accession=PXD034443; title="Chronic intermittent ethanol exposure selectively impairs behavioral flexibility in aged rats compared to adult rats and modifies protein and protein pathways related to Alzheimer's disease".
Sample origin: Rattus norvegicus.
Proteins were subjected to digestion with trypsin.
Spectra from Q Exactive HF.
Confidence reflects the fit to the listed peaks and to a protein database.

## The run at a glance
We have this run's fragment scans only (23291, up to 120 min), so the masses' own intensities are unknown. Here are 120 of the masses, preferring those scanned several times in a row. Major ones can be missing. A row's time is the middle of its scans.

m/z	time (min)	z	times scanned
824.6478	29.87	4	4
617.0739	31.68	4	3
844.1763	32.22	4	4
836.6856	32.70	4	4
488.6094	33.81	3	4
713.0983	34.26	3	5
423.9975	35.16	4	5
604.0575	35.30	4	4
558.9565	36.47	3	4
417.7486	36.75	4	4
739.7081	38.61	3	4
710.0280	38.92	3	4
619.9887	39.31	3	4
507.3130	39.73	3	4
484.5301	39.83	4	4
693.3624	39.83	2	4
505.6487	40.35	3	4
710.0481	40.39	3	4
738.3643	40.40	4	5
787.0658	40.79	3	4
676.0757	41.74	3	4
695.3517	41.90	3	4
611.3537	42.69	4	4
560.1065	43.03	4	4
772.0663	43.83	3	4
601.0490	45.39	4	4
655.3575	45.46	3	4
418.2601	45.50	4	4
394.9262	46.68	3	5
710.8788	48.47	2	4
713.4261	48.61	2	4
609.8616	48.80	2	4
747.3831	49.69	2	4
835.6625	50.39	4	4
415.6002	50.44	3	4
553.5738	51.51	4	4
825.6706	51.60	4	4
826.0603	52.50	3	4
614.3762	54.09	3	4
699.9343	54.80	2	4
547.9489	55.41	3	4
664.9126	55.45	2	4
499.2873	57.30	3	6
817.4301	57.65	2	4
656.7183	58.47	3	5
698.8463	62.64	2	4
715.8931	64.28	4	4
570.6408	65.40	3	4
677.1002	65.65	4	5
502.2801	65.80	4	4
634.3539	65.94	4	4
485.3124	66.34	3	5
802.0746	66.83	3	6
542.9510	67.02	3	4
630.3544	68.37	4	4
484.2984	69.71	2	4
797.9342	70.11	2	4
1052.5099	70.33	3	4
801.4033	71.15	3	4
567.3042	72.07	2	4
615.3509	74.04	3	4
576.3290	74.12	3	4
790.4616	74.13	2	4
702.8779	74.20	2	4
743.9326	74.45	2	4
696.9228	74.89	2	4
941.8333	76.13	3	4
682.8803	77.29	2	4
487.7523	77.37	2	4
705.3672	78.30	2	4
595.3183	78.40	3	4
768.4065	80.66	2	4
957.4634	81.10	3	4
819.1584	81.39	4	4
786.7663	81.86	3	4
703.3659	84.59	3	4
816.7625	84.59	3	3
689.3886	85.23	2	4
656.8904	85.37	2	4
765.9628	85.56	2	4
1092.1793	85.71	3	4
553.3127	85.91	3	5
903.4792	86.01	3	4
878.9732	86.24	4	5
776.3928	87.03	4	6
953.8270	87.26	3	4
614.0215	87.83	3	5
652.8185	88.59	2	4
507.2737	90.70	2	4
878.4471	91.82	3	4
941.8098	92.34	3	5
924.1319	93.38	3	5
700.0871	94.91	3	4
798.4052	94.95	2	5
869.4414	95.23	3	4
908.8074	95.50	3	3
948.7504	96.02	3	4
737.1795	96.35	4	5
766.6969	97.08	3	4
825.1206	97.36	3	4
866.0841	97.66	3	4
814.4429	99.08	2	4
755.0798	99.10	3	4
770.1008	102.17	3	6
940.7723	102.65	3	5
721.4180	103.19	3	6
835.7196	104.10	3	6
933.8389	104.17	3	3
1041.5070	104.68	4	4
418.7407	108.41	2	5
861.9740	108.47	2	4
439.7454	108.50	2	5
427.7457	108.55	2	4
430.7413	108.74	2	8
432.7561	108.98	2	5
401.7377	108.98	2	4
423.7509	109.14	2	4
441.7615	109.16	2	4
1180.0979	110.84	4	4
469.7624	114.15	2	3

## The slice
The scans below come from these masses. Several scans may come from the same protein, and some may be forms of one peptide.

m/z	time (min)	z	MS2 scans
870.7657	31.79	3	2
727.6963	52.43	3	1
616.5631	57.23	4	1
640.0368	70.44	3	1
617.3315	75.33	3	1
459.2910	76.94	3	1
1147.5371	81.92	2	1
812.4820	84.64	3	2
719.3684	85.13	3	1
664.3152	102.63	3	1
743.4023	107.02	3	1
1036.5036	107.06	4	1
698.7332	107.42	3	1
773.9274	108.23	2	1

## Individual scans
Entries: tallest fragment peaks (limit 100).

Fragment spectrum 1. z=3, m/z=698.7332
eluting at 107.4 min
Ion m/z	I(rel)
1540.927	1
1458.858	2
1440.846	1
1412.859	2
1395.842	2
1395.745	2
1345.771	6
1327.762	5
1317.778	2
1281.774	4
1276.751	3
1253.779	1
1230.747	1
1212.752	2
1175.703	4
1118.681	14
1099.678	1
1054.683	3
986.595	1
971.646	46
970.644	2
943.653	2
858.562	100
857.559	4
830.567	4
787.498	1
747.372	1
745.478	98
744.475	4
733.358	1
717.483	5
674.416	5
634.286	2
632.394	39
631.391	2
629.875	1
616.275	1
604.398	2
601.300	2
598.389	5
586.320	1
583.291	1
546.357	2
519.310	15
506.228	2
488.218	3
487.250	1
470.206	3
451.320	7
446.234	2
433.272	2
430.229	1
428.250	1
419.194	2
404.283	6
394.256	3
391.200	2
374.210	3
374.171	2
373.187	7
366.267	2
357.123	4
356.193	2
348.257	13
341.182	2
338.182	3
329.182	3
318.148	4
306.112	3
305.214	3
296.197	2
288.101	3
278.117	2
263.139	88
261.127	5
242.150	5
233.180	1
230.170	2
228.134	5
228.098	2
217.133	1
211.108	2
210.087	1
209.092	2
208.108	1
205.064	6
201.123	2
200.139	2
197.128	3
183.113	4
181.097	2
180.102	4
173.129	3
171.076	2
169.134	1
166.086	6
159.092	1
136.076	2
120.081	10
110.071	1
Likeliest peptide: (+304.21)-VDLLIIM(+15.99)GTSLQVQPF
Estimated probability: 99%
Ion assignments:
imm. F	120.081
y1	166.086
internal-SL-28	173.129
internal-SL-18	183.113
internal-QV-28	200.139
internal-SL	201.123
internal-M(+15.99)G	205.064
internal-QV	228.134
internal-LQ	242.150
internal-IM(+15.99)	261.127
y2	263.139
internal-M(+15.99)GT-18	288.101
tag ion	305.214
internal-M(+15.99)GT	306.112
internal-IM(+15.99)G	318.148
internal-SLQ	329.182
internal-QVQ	356.193
y3-18	373.187
y3-17	374.171
internal-IIM(+15.99)	374.210
y3	391.200
b1	404.283
internal-IM(+15.99)GT	419.194
internal-SLQV	428.250
internal-TSLQ	430.229
b2	519.310
y5-17	601.300
a3	604.398
b3	632.394
a4	717.483
b4	745.478
a5	830.567
b5	858.562
a6	943.653
b6	971.646
b7-64	1054.683
b7	1118.681
b8	1175.703
b9-64	1212.752
b9	1276.751
b10-18	1345.771
b11-18	1458.858
b12-64	1540.927

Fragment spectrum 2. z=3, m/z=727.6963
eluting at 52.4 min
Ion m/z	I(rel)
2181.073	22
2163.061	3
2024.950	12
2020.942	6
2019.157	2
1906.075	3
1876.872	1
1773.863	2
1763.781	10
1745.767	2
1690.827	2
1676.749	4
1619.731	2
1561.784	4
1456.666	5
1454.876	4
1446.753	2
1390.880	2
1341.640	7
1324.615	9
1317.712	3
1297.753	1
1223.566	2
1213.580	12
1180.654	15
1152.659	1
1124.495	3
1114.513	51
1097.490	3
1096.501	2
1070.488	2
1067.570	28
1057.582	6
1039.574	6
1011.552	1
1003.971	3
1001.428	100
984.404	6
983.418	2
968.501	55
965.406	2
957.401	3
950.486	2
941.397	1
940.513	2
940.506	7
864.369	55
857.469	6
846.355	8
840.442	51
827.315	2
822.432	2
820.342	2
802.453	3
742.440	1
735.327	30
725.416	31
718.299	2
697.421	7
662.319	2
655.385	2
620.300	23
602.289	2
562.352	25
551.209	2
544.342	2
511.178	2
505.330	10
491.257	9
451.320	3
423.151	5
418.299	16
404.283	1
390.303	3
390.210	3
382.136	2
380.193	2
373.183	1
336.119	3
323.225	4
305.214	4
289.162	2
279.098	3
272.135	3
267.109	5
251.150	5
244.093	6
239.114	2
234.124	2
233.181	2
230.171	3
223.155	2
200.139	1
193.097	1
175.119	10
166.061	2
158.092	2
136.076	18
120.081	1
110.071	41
Likeliest peptide: (+304.21)-LSGYDQVLHEDETTNR
Estimated probability: 99%
Ion assignments:
imm. H	110.071
imm. Y	136.076
y1-17	158.092
y1	175.119
internal-LH-28	223.155
internal-HE-28	239.114
internal-DQ	244.093
internal-LH	251.150
internal-HE	267.109
y2-17	272.135
internal-YD	279.098
y2	289.162
tag ion	305.214
internal-GYD	336.119
y3-17	373.183
internal-LHE	380.193
internal-HED	382.136
y3	390.210
a1	390.303
b1	418.299
internal-SGYD	423.151
y4	491.257
b2	505.330
internal-HEDE	511.178
b3-18	544.342
b3	562.352
y5-18	602.289
y5	620.300
y11-18^2+	662.319
a4	697.421
y6-17	718.299
b4	725.416
y6	735.327
b5-18	822.432
b5	840.442
y7-18	846.355
y7	864.369
a6	940.506
b6-18	950.486
b6	968.501
y8-18	983.418
y8-17	984.404
y8	1001.428
a7	1039.574
b7	1067.570
y9-18	1096.501
y9-17	1097.490
y9	1114.513
a8	1152.659
b8	1180.654
y10	1213.580
b9	1317.712
y11-17	1324.615
y11	1341.640
b10	1446.753
y12	1456.666
b11	1561.784
y13	1619.731
y14	1676.749
b12	1690.827
y15-18	1745.767
y15	1763.781
b13-18	1773.863
precursor	2181.073

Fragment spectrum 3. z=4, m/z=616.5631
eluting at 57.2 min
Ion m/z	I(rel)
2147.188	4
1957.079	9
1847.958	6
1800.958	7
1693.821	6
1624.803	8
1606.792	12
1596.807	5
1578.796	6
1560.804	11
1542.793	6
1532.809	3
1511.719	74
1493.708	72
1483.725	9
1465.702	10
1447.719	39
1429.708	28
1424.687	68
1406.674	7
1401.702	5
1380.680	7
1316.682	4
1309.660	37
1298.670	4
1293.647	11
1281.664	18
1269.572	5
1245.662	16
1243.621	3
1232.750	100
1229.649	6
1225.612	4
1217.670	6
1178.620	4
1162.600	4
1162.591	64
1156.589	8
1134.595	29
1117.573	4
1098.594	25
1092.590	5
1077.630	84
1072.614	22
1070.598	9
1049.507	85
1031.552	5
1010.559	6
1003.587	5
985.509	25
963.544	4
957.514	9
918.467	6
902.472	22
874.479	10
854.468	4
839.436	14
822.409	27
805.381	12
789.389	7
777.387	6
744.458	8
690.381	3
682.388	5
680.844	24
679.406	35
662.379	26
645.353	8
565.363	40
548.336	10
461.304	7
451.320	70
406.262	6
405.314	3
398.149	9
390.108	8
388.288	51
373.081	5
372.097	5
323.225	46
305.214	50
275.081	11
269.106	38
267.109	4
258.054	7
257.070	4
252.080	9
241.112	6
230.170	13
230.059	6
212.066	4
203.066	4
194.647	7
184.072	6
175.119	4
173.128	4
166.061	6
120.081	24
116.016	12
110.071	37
Likeliest peptide: (+304.21)-MHESLM(+15.99)LFDSIC(+57.02)NNK(+304.21)
Estimated probability: 85%
Not ruled out: (+304.21)-M(+15.99)HESLMLFDSIC(+57.02)NNK(+304.21) [10%]
These differ only in where the modification sits.
Ion assignments (best match):
imm. H	110.071
imm. F	120.081
internal-DS	203.066
internal-HE	267.109
internal-C(+57.02)N	275.081
tag ion	305.214
y1	451.320
y2-17	548.336
y2	565.363
y3-17	662.379
y3	679.406
b4	789.389
y4-17	822.409
y4	839.436
a5	874.479
b5	902.472
b6-64	985.509
b6	1049.507
b7-64	1098.594
a7	1134.595
b7	1162.591
b8-64	1245.662
a8	1281.664
b8	1309.660
b9-18	1406.674
b9	1424.687
b10-64	1447.719
a10	1483.725
b10-18	1493.708
b10	1511.719
b11-64	1560.804
a11	1596.807
b11-18	1606.792
b11	1624.803

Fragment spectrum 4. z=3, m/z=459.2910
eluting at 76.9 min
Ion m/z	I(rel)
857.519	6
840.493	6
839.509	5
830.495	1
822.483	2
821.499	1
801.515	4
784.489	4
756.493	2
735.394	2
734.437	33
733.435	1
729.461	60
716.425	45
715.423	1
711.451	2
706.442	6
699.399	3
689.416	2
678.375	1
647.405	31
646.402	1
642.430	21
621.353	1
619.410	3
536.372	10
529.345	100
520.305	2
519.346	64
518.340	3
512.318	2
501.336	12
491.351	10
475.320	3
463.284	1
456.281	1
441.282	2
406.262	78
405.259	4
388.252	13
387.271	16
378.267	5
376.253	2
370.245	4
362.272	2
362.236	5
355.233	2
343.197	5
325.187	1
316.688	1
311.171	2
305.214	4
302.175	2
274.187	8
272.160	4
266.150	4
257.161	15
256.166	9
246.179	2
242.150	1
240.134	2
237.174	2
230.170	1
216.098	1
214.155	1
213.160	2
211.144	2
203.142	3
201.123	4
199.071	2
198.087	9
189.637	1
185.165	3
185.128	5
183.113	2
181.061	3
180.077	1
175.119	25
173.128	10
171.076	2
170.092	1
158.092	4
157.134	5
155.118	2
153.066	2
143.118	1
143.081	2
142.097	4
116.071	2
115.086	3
Likeliest peptide: (+304.21)-TIQSLAAIVR
Estimated probability: 99%
Ion assignments:
internal-AA-28	115.086
internal-AA	143.081
internal-LA-28	157.134
y1-17	158.092
internal-SL-28	173.128
y1	175.119
internal-SL-18	183.113
internal-LA	185.128
internal-IV-28	185.165
internal-QS-18	198.087
internal-SL	201.123
internal-IV	213.160
internal-IQ-28	214.155
internal-QS	216.098
internal-IQ	242.150
internal-LAA	256.166
y2-17	257.161
internal-SLA	272.160
y2	274.187
tag ion	305.214
internal-SLAA	343.197
internal-AAIV	355.233
y3-17	370.245
a1	378.267
y3	387.271
b1	406.262
y4-17	441.282
a2	491.351
b2-18	501.336
y5-17	512.318
b2	519.346
y5	529.345
a3	619.410
y6	642.430
b3	647.405
a4	706.442
y7-18	711.451
b4-18	716.425
y7	729.461
b4	734.437
b5-17	830.495
y8-18	839.509
y8-17	840.493
y8	857.519

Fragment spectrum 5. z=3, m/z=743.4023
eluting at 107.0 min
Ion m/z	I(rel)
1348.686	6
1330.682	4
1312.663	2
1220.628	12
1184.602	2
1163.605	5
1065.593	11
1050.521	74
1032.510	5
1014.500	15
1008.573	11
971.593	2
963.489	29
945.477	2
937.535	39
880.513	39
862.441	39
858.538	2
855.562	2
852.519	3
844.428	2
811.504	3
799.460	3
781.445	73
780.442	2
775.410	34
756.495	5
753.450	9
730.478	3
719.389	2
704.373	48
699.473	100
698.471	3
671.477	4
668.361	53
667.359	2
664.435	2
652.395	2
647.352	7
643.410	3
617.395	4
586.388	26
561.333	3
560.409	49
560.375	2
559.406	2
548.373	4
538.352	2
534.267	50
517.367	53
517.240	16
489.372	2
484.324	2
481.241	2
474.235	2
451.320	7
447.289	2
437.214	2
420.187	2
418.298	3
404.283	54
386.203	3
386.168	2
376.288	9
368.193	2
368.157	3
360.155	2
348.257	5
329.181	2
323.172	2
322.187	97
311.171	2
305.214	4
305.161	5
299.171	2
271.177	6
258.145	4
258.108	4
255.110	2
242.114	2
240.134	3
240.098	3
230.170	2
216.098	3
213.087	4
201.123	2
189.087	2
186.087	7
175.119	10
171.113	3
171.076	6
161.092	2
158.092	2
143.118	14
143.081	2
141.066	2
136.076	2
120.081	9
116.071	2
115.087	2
Likeliest peptide: (+304.21)-VIC(+47.98)LVGAGISTSAGIPDFR
Estimated probability: 90%
Ion assignments:
imm. F	120.081
internal-GI-28	143.118
y1-17	158.092
internal-ST-28	161.092
internal-ST-18	171.076
internal-GI	171.113
y1	175.119
internal-GAG	186.087
internal-ST	189.087
internal-IS	201.123
internal-PD	213.087
internal-SAG	216.098
internal-GIS-18	240.134
internal-GIS	258.145
internal-GAGI	299.171
y2-17	305.161
tag ion	305.214
y2	322.187
internal-AGIS	329.181
internal-PDF	360.155
a1	376.288
b1	404.283
y3-17	420.187
y3	437.214
a2	489.372
y4-17	517.240
b2	517.367
y4	534.267
y5	647.352
b3	668.361
y6	704.373
a4	753.450
y7	775.410
b4	781.445
y8-18	844.428
a5	852.519
y8	862.441
b5	880.513
b6	937.535
y9-18	945.477
y9	963.489
b7	1008.573
y10-18	1032.510
y10	1050.521
b8	1065.593
y11	1163.605
y12	1220.628
y14-18	1330.682
y14	1348.686

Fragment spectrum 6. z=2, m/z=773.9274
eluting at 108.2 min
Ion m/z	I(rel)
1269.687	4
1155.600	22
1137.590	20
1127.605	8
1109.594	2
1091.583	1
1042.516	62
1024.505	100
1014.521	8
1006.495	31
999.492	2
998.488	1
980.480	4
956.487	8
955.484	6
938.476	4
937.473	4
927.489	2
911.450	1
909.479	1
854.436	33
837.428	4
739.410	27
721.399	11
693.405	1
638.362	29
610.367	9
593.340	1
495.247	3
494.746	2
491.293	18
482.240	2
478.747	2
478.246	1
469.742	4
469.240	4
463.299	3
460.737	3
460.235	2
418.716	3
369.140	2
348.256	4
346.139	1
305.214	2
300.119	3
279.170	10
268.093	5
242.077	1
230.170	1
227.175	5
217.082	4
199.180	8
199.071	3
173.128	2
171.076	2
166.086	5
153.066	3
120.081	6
Likeliest peptide: (+304.21)-WFTDTSIILF
Estimated probability: 99%
Ion assignments:
imm. F	120.081
y1	166.086
internal-TD-18	199.071
internal-II-28	199.180
internal-TD	217.082
internal-II	227.175
y2	279.170
tag ion	305.214
a1	463.299
b1	491.293
a2	610.367
b2	638.362
b3-18	721.399
b3	739.410
b4	854.436
a5	927.489
b5-18	937.473
b5-18 isotope	938.476
b5	955.484
a6	1014.521
b6-18	1024.505
b6	1042.516
a7	1127.605
b7-18	1137.590
b7	1155.600

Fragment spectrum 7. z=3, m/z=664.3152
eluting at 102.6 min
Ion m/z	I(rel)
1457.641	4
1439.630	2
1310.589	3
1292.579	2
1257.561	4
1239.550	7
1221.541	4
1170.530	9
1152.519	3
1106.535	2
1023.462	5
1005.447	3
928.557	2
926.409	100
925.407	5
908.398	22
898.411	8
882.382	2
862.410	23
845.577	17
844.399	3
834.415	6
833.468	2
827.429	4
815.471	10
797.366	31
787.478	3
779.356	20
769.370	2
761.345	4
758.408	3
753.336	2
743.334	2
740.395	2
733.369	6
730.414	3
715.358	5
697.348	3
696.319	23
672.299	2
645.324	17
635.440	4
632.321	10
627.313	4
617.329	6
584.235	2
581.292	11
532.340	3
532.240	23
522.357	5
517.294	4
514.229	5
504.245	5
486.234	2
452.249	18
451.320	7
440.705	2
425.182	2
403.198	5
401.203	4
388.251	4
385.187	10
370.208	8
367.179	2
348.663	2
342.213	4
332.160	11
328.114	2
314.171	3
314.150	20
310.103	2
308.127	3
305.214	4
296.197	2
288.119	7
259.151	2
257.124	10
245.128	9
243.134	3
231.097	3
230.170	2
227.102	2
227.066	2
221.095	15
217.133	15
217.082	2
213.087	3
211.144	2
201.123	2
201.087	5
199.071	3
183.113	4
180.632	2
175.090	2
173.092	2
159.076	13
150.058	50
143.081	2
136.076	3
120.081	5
Likeliest peptide: (+304.21)-M(+15.99)EDTEPFSAELLSAM
Estimated probability: 99%
Ion assignments:
imm. F	120.081
y1	150.058
internal-SA	159.076
internal-AE-28	173.092
internal-LS-18	183.113
internal-DT-18	199.071
internal-AE	201.087
internal-LS	201.123
internal-TE-18	213.087
internal-DT	217.082
internal-PF-28	217.133
y2	221.095
internal-EP	227.102
internal-TE	231.097
internal-EL	243.134
internal-PF	245.128
internal-SAE	288.119
tag ion	305.214
y3	308.127
internal-PFS-18	314.150
internal-AEL	314.171
internal-PFS	332.160
internal-SAEL	401.203
y4-18	403.198
b1	452.249
b2-64	517.294
internal-PFSAE	532.240
b2	581.292
b3-64	632.321
y6-18	645.324
b3	696.319
b4-64	733.369
a4	769.370
b4-18	779.356
b4	797.366
b5-64	862.410
a5	898.411
b5-18	908.398
b5	926.409
b6-18	1005.447
b6	1023.462
b7-64	1106.535
b7-18	1152.519
b7	1170.530
b8-18	1239.550
b8	1257.561
b9-18	1310.589
b10-18	1439.630
b10	1457.641

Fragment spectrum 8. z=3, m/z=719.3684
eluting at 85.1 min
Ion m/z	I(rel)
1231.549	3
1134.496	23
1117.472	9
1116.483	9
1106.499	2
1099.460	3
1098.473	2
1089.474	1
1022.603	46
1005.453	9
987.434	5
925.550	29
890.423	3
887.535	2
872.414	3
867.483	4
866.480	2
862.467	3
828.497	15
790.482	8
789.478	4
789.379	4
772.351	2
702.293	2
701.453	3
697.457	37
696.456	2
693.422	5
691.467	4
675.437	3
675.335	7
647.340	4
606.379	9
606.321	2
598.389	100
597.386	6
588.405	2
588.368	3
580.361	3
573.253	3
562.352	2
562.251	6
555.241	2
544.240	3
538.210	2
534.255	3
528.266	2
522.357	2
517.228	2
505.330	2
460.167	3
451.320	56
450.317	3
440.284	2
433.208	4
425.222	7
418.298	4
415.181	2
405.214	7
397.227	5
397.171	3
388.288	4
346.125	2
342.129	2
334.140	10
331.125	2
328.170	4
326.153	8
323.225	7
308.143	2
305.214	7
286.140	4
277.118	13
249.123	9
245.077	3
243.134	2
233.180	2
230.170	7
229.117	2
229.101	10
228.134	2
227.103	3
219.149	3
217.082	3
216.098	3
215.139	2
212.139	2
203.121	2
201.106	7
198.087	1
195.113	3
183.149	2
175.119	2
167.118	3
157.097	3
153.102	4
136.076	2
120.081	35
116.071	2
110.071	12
Likeliest peptide: FEGVELNTDEPPMVFK(+304.21)
Estimated probability: 99%
Ion assignments:
imm. F	120.081
internal-GV	157.097
internal-PP-28	167.118
internal-PP	195.113
internal-NT-18	198.087
internal-PM-28	201.106
internal-EL-28	215.139
internal-NT	216.098
internal-TD	217.082
internal-EP	227.103
internal-LN	228.134
internal-PM	229.101
internal-VE	229.117
internal-EL	243.134
internal-DE	245.077
a2	249.123
b2	277.118
internal-EGV	286.140
tag ion	305.214
internal-PPM	326.153
internal-PMV	328.170
internal-NTD	331.125
b3	334.140
internal-DEP	342.129
internal-TDE	346.125
a4	405.214
internal-EGVE	415.181
internal-PPMV	425.222
b4	433.208
y1	451.320
internal-NTDE	460.167
a5	534.255
b5-18	544.240
b5	562.251
y2	598.389
a6	647.340
b6	675.335
y3	697.457
b7-17	772.351
b7	789.379
y4	828.497
b8-18	872.414
b8	890.423
y5	925.550
b9-18	987.434
b9	1005.453
y6	1022.603
a10	1106.499
b10-18	1116.483
b10-17	1117.472
b10	1134.496
b11	1231.549

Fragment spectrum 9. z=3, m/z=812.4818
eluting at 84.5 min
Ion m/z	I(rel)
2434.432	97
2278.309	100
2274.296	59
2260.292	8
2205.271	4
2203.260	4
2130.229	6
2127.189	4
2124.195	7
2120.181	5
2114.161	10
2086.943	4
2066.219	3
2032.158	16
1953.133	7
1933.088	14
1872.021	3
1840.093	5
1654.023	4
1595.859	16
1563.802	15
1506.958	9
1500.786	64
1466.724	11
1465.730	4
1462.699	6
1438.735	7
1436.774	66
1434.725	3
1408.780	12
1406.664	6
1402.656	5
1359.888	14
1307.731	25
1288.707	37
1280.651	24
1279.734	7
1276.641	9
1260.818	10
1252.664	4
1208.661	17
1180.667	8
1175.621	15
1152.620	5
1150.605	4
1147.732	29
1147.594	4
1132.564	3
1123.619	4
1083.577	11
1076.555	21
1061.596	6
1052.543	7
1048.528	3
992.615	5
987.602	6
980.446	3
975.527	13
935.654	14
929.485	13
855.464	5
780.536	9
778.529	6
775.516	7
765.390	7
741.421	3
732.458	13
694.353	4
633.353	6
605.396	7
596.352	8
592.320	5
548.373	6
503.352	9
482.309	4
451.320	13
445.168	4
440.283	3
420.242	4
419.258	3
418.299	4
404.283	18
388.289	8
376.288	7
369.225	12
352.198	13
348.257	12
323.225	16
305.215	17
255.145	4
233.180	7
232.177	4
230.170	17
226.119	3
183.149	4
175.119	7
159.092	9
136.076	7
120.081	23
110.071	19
Likeliest peptide: (+304.21)-VVK(+304.21)PDIVFFGENLPPR
Estimated probability: 99%
Ion assignments:
imm. F	120.081
y1	175.119
y2-17	255.145
tag ion	305.215
y3-17	352.198
y3	369.225
a1	376.288
b1	404.283
y4	482.309
b2	503.352
y5	596.352
y7-17	765.390
y8	929.485
b3	935.654
y9	1076.555
b5	1147.732
y10	1175.621
b6	1260.818
y11	1288.707
b7	1359.888
y13	1500.786
b8	1506.958
b9	1654.023
b11	1840.093
y14	1933.088
y15	2032.158

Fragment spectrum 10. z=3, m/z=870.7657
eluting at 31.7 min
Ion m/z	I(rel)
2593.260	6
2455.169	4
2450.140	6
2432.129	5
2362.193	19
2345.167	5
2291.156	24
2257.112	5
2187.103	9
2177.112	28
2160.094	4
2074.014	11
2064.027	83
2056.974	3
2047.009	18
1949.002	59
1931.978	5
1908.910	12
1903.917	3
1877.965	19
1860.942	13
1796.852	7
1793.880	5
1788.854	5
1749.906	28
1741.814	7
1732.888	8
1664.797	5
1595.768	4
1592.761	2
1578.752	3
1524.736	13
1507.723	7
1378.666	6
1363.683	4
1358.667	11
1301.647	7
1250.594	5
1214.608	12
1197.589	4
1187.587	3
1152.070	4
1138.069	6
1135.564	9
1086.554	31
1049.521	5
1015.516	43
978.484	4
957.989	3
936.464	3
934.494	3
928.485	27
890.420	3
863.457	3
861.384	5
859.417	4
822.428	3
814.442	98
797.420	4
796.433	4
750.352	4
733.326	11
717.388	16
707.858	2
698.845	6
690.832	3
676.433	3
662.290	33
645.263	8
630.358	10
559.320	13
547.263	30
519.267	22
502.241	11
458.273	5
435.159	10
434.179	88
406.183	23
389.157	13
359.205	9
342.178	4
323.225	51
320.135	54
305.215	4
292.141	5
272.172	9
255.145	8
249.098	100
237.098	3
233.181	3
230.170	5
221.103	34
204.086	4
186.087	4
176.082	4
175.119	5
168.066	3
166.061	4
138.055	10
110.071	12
Likeliest peptide: (+304.21)-EHANID(-18.01)AQSGSQASNPSATVSPR
Estimated probability: 60%
Not ruled out: (+304.21)-E(-18.01)HANIDAQSGSQASNPSATVSPR [20%]; (+304.21)-EHANIDAQS(-18.01)GSQASNPSATVSPR [10%]
These differ only in where the modification sits.
Ion assignments (best match):
imm. H	110.071
y1	175.119
y2-17	255.145
y2	272.172
tag ion	305.215
y3-17	342.178
y3	359.205
y4	458.273
b7^2+	519.267
y5	559.320
y6	630.358
b11^2+	698.845
y7	717.388
y8-18	796.433
y8-17	797.420
y8	814.442
b15-17^2+	890.420
y9	928.485
y10	1015.516
y11	1086.554
y12-17	1197.589
y12	1214.608
y13	1301.647
y14	1358.667
b11-18	1378.666
b12-17	1507.723
b12	1524.736
b13-17	1578.752
b13	1595.768
b14-18	1664.797
y18	1741.814
b15	1796.852

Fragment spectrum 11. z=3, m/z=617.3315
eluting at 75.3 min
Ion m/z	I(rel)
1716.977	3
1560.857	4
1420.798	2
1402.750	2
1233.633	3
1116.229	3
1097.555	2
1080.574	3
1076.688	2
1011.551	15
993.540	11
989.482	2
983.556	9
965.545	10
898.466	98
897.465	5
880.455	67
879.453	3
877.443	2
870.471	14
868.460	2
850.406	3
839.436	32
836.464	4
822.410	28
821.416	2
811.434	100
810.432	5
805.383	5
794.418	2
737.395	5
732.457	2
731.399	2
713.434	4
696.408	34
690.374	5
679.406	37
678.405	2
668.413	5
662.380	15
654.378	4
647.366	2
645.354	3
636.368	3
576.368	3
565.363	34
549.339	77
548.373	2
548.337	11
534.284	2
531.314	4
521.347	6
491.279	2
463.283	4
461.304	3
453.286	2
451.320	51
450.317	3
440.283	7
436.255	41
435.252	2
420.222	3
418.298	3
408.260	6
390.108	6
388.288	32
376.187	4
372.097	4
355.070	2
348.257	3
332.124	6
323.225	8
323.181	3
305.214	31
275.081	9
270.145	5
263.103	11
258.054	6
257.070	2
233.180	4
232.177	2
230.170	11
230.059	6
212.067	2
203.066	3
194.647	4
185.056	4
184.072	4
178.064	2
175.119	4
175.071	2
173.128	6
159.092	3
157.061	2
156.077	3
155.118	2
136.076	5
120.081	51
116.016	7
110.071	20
Relative to scan 3, the neutral mass is about 613.25 Da lighter. Shared peaks include that scan's y1, y2, y3 and y4. Shifted by that mass: that scan's b6 to 436.255 (b1 here), b7 to 549.339 (b2 here), b8 to 696.408 (b3 here), b9 to 811.434 (b4 here), b10 to 898.466 (b5 here).
Likeliest peptide: (+304.21)-MLFDSIC(+57.02)NNK(+304.21)
Estimated probability: 99%
Ion assignments:
imm. F	120.081
internal-DS-28	175.071
internal-DS-18	185.056
internal-DS	203.066
internal-FD	263.103
internal-C(+57.02)N	275.081
tag ion	305.214
internal-LFD	376.187
a1	408.260
y4^2+	420.222
b1	436.255
y1	451.320
a2	521.347
y2-17	548.337
b2	549.339
y2	565.363
y3-17	662.380
a3	668.413
y3	679.406
b3	696.408
b4	811.434
y4-17	822.410
y4	839.436
a5	870.471
b5-18	880.455
b5	898.466
a6	983.556
b6-18	993.540
b6	1011.551

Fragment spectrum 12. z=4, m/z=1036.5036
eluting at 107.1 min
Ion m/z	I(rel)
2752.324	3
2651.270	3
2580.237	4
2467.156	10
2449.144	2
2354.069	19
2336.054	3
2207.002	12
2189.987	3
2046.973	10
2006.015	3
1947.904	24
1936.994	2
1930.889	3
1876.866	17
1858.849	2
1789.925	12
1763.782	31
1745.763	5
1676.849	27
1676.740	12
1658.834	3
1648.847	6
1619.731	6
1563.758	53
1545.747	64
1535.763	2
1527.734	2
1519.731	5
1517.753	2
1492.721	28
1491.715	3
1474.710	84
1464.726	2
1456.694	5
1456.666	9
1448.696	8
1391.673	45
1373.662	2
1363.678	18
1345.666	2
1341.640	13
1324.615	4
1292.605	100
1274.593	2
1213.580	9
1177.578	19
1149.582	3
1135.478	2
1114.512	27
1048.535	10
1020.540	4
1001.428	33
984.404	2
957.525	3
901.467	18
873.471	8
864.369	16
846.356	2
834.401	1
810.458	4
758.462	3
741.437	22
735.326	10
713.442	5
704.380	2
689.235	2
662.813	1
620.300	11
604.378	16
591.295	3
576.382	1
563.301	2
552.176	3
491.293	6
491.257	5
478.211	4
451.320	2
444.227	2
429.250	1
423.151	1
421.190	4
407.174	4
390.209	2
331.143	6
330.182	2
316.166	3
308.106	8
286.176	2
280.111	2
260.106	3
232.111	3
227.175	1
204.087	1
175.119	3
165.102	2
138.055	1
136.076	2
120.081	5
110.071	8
Against scan 2, this peptide measures about 1961.92 Da heavier. The peaks in common include scan 2's y8, y9, y10, y11, y12, y13, y14 and y15.
Likeliest peptide: (+304.21)-WIHC(+57.02)FEDVTAIIFC(+57.02)VALSGYDQVLHEDETTNR
Estimated probability: 99%
Ion assignments:
imm. H	110.071
imm. F	120.081
imm. Y	136.076
y1	175.119
internal-II	227.175
internal-C(+57.02)V-28	232.111
internal-C(+57.02)V	260.106
internal-C(+57.02)F-28	280.111
internal-TAI	286.176
internal-C(+57.02)F	308.106
internal-C(+57.02)VA	331.143
y3	390.209
internal-FC(+57.02)V	407.174
internal-IFC(+57.02)	421.190
internal-SGYD	423.151
internal-C(+57.02)VAL	444.227
internal-FC(+57.02)VA	478.211
y4	491.257
b1	491.293
internal-C(+57.02)FED	552.176
a2	576.382
b2	604.378
y5	620.300
y11-17^2+	662.813
a3	713.442
y6	735.326
b3	741.437
y7-18	846.356
y7	864.369
a4	873.471
b4	901.467
y8-17	984.404
y8	1001.428
a5	1020.540
b5	1048.535
y9	1114.512
a6	1149.582
b6	1177.578
y10	1213.580
b7-18	1274.593
b7	1292.605
y11-17	1324.615
y11	1341.640
a8	1363.678
b8-18	1373.662
b8	1391.673
y12	1456.666
b22-18^2+	1456.694
a9	1464.726
b9-18	1474.710
b9	1492.721
a10	1535.763
b10-18	1545.747
b10	1563.758
y13	1619.731
a11	1648.847
b11-18	1658.834
y14	1676.740
b11	1676.849
y15-18	1745.763
y15	1763.782
b12	1789.925
y16-18	1858.849
y16	1876.866
y17-17	1930.889
b13	1936.994
y17	1947.904
y18	2046.973
y19-17	2189.987
y19	2207.002
y20-18	2336.054
y20	2354.069
y21-18	2449.144
y21	2467.156
y22	2580.237
y23	2651.270
y24	2752.324

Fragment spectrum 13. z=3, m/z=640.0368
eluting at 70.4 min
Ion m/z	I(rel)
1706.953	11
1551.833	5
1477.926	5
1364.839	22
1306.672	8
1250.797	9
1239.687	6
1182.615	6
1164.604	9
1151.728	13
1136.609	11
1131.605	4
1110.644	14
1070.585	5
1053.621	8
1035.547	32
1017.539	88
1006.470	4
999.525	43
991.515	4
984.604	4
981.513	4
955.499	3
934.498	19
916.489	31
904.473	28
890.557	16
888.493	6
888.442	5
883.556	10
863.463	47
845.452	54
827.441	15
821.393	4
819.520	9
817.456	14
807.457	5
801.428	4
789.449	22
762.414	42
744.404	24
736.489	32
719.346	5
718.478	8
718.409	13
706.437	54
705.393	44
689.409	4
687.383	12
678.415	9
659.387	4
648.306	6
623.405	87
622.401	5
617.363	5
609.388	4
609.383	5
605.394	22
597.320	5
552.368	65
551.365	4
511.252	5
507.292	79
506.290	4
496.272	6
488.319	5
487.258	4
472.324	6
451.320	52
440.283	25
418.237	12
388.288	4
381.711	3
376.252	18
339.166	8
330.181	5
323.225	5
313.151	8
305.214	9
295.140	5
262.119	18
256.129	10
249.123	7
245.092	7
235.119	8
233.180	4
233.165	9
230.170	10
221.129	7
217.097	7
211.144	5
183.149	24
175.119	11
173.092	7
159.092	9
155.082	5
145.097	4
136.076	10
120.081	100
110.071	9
Likeliest peptide: (+304.21)-AMPTGTATFIATK(+304.21)
Estimated probability: 99%
Ion assignments:
imm. F	120.081
internal-TA-28	145.097
internal-TA-18	155.082
internal-TA	173.092
internal-TF-28	221.129
internal-TF	249.123
internal-PTG	256.129
tag ion	305.214
b1	376.252
y1	451.320
b2	507.292
y2	552.368
y3-18	605.394
y3	623.405
b4-18	687.383
b4	705.393
y4-18	718.478
y4	736.489
b5-18	744.404
b5	762.414
b6-18	845.452
b6	863.463
y5	883.556
b7-18	916.489
b7	934.498
y6	984.604
b8-18	1017.539
b8	1035.547
b9-18	1164.604
b9	1182.615

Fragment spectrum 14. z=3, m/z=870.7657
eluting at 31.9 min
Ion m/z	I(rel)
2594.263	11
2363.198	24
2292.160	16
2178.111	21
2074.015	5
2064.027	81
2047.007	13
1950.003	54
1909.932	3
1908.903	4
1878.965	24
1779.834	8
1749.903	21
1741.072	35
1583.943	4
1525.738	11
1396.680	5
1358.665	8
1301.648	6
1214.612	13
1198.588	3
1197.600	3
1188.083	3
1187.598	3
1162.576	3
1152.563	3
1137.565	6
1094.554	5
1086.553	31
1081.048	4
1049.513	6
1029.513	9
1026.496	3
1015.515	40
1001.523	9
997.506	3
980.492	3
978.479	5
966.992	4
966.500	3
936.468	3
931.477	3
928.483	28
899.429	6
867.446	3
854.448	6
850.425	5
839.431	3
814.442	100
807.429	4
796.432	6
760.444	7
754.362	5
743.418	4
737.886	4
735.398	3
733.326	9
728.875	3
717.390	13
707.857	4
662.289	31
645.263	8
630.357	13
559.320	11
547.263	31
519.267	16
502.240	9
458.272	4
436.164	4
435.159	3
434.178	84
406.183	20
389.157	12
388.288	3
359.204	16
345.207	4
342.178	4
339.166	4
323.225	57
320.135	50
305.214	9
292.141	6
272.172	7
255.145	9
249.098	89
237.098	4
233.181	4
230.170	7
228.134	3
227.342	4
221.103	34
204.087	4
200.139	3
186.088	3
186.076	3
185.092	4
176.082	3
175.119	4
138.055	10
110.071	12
Likeliest peptide: (+304.21)-EHANID(-18.01)AQSGSQASNPSATVSPR
Estimated probability: 40%
Not ruled out: (+304.21)-E(-18.01)HANIDAQSGSQASNPSATVSPR [40%]
These differ only in where the modification sits.
Ion assignments (best match):
imm. H	110.071
y1	175.119
y2-17	255.145
y2	272.172
tag ion	305.214
y3-17	342.178
y3	359.204
y4	458.272
b7^2+	519.267
y5	559.320
y6	630.357
y7	717.390
b12-17^2+	754.362
y8-18	796.432
y8	814.442
y9	928.483
b6	966.500
y10-18	997.506
y10	1015.515
b18^2+	1026.496
y11	1086.553
y12	1214.612
y13	1301.648
y14	1358.665
b11	1396.680
b15-17	1779.834

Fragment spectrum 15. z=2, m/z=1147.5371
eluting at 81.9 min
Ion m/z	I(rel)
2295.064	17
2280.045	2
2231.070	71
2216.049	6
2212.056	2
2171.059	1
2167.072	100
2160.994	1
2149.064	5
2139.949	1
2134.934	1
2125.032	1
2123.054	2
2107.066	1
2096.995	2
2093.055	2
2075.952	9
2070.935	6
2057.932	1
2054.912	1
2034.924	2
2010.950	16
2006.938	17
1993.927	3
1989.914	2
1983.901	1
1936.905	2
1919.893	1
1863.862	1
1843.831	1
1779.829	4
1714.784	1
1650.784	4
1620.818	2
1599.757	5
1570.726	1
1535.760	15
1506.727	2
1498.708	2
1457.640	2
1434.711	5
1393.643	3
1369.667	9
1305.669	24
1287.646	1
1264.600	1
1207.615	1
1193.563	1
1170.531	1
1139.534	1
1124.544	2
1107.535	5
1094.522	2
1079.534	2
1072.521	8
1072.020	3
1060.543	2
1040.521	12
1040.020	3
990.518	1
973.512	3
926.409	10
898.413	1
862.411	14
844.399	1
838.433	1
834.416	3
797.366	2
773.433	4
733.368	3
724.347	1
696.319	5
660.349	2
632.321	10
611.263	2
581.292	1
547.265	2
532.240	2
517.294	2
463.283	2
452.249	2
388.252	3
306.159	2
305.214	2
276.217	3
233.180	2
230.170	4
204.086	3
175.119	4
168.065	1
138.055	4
Relative to scan 7, the neutral mass is about 303.14 Da heavier. The peaks in common include that scan's b1, b2, b3, b4, b5, b7 and b10. Shifted by that mass: scan 7's y3 to 611.263 (y5 here).
Likeliest peptide: (+304.21)-M(+15.99)EDTEPFSAELLSAM(+15.99)MR
Estimated probability: 85%
Ion assignments:
y1	175.119
tag ion	305.214
y2	306.159
b1	452.249
b2-64	517.294
y5-64	547.265
b2	581.292
y5	611.263
b3-64	632.321
y6-64	660.349
b3	696.319
y6	724.347
b4-64	733.368
y7-64	773.433
b4	797.366
b5-64	862.411
a5	898.413
b5	926.409
y9-64	973.512
y10-64	1060.543
y10	1124.544
b7	1170.531
b8-64	1193.563
y11-64	1207.615
b9-64	1264.600
b10-64	1393.643
b10	1457.640
b11-64	1506.727
b11	1570.726

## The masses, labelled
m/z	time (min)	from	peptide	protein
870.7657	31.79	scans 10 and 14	(+304.21)-EHANID(-18.01)AQSGSQASNPSATVSPR (site uncertain)	Sirt2
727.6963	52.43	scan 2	(+304.21)-LSGYDQVLHEDETTNR	Gnao1
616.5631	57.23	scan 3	(+304.21)-MHESLM(+15.99)LFDSIC(+57.02)NNK(+304.21) (site uncertain)	Gnao1
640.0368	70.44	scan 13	(+304.21)-AMPTGTATFIATK(+304.21)	Tgfbrap1
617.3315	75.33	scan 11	(+304.21)-MLFDSIC(+57.02)NNK(+304.21)	Gnao1
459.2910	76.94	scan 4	(+304.21)-TIQSLAAIVR	Gnao1
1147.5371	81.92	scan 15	(+304.21)-M(+15.99)EDTEPFSAELLSAM(+15.99)MR	Gnao1
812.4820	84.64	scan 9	(+304.21)-VVK(+304.21)PDIVFFGENLPPR	Sirt2
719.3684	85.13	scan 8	FEGVELNTDEPPMVFK(+304.21)	Usp14
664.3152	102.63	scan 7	(+304.21)-M(+15.99)EDTEPFSAELLSAM	Gnao1
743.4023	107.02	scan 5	(+304.21)-VIC(+47.98)LVGAGISTSAGIPDFR	Sirt2
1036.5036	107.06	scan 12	(+304.21)-WIHC(+57.02)FEDVTAIIFC(+57.02)VALSGYDQVLHEDETTNR	Gnao1
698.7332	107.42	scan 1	(+304.21)-VDLLIIM(+15.99)GTSLQVQPF	Sirt2
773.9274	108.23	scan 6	(+304.21)-WFTDTSIILF	a variant or close relative of Gnao1

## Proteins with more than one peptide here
- Scans 1, 5, 9 and 10: 4 peptides of NAD-dependent protein deacetylase sirtuin-2 (Sirt2, Q5RJQ4). These scans cover residues 42-60, 190-205, 217-232 and 310-332 of its 350 residues. Scan 14 may belong here too.
- Scans 2, 3, 4, 6, 7, 11, 12 and 15: 8 peptides of Guanine nucleotide-binding protein G(o) subunit alpha (Gnao1, P59215) or of its close relatives.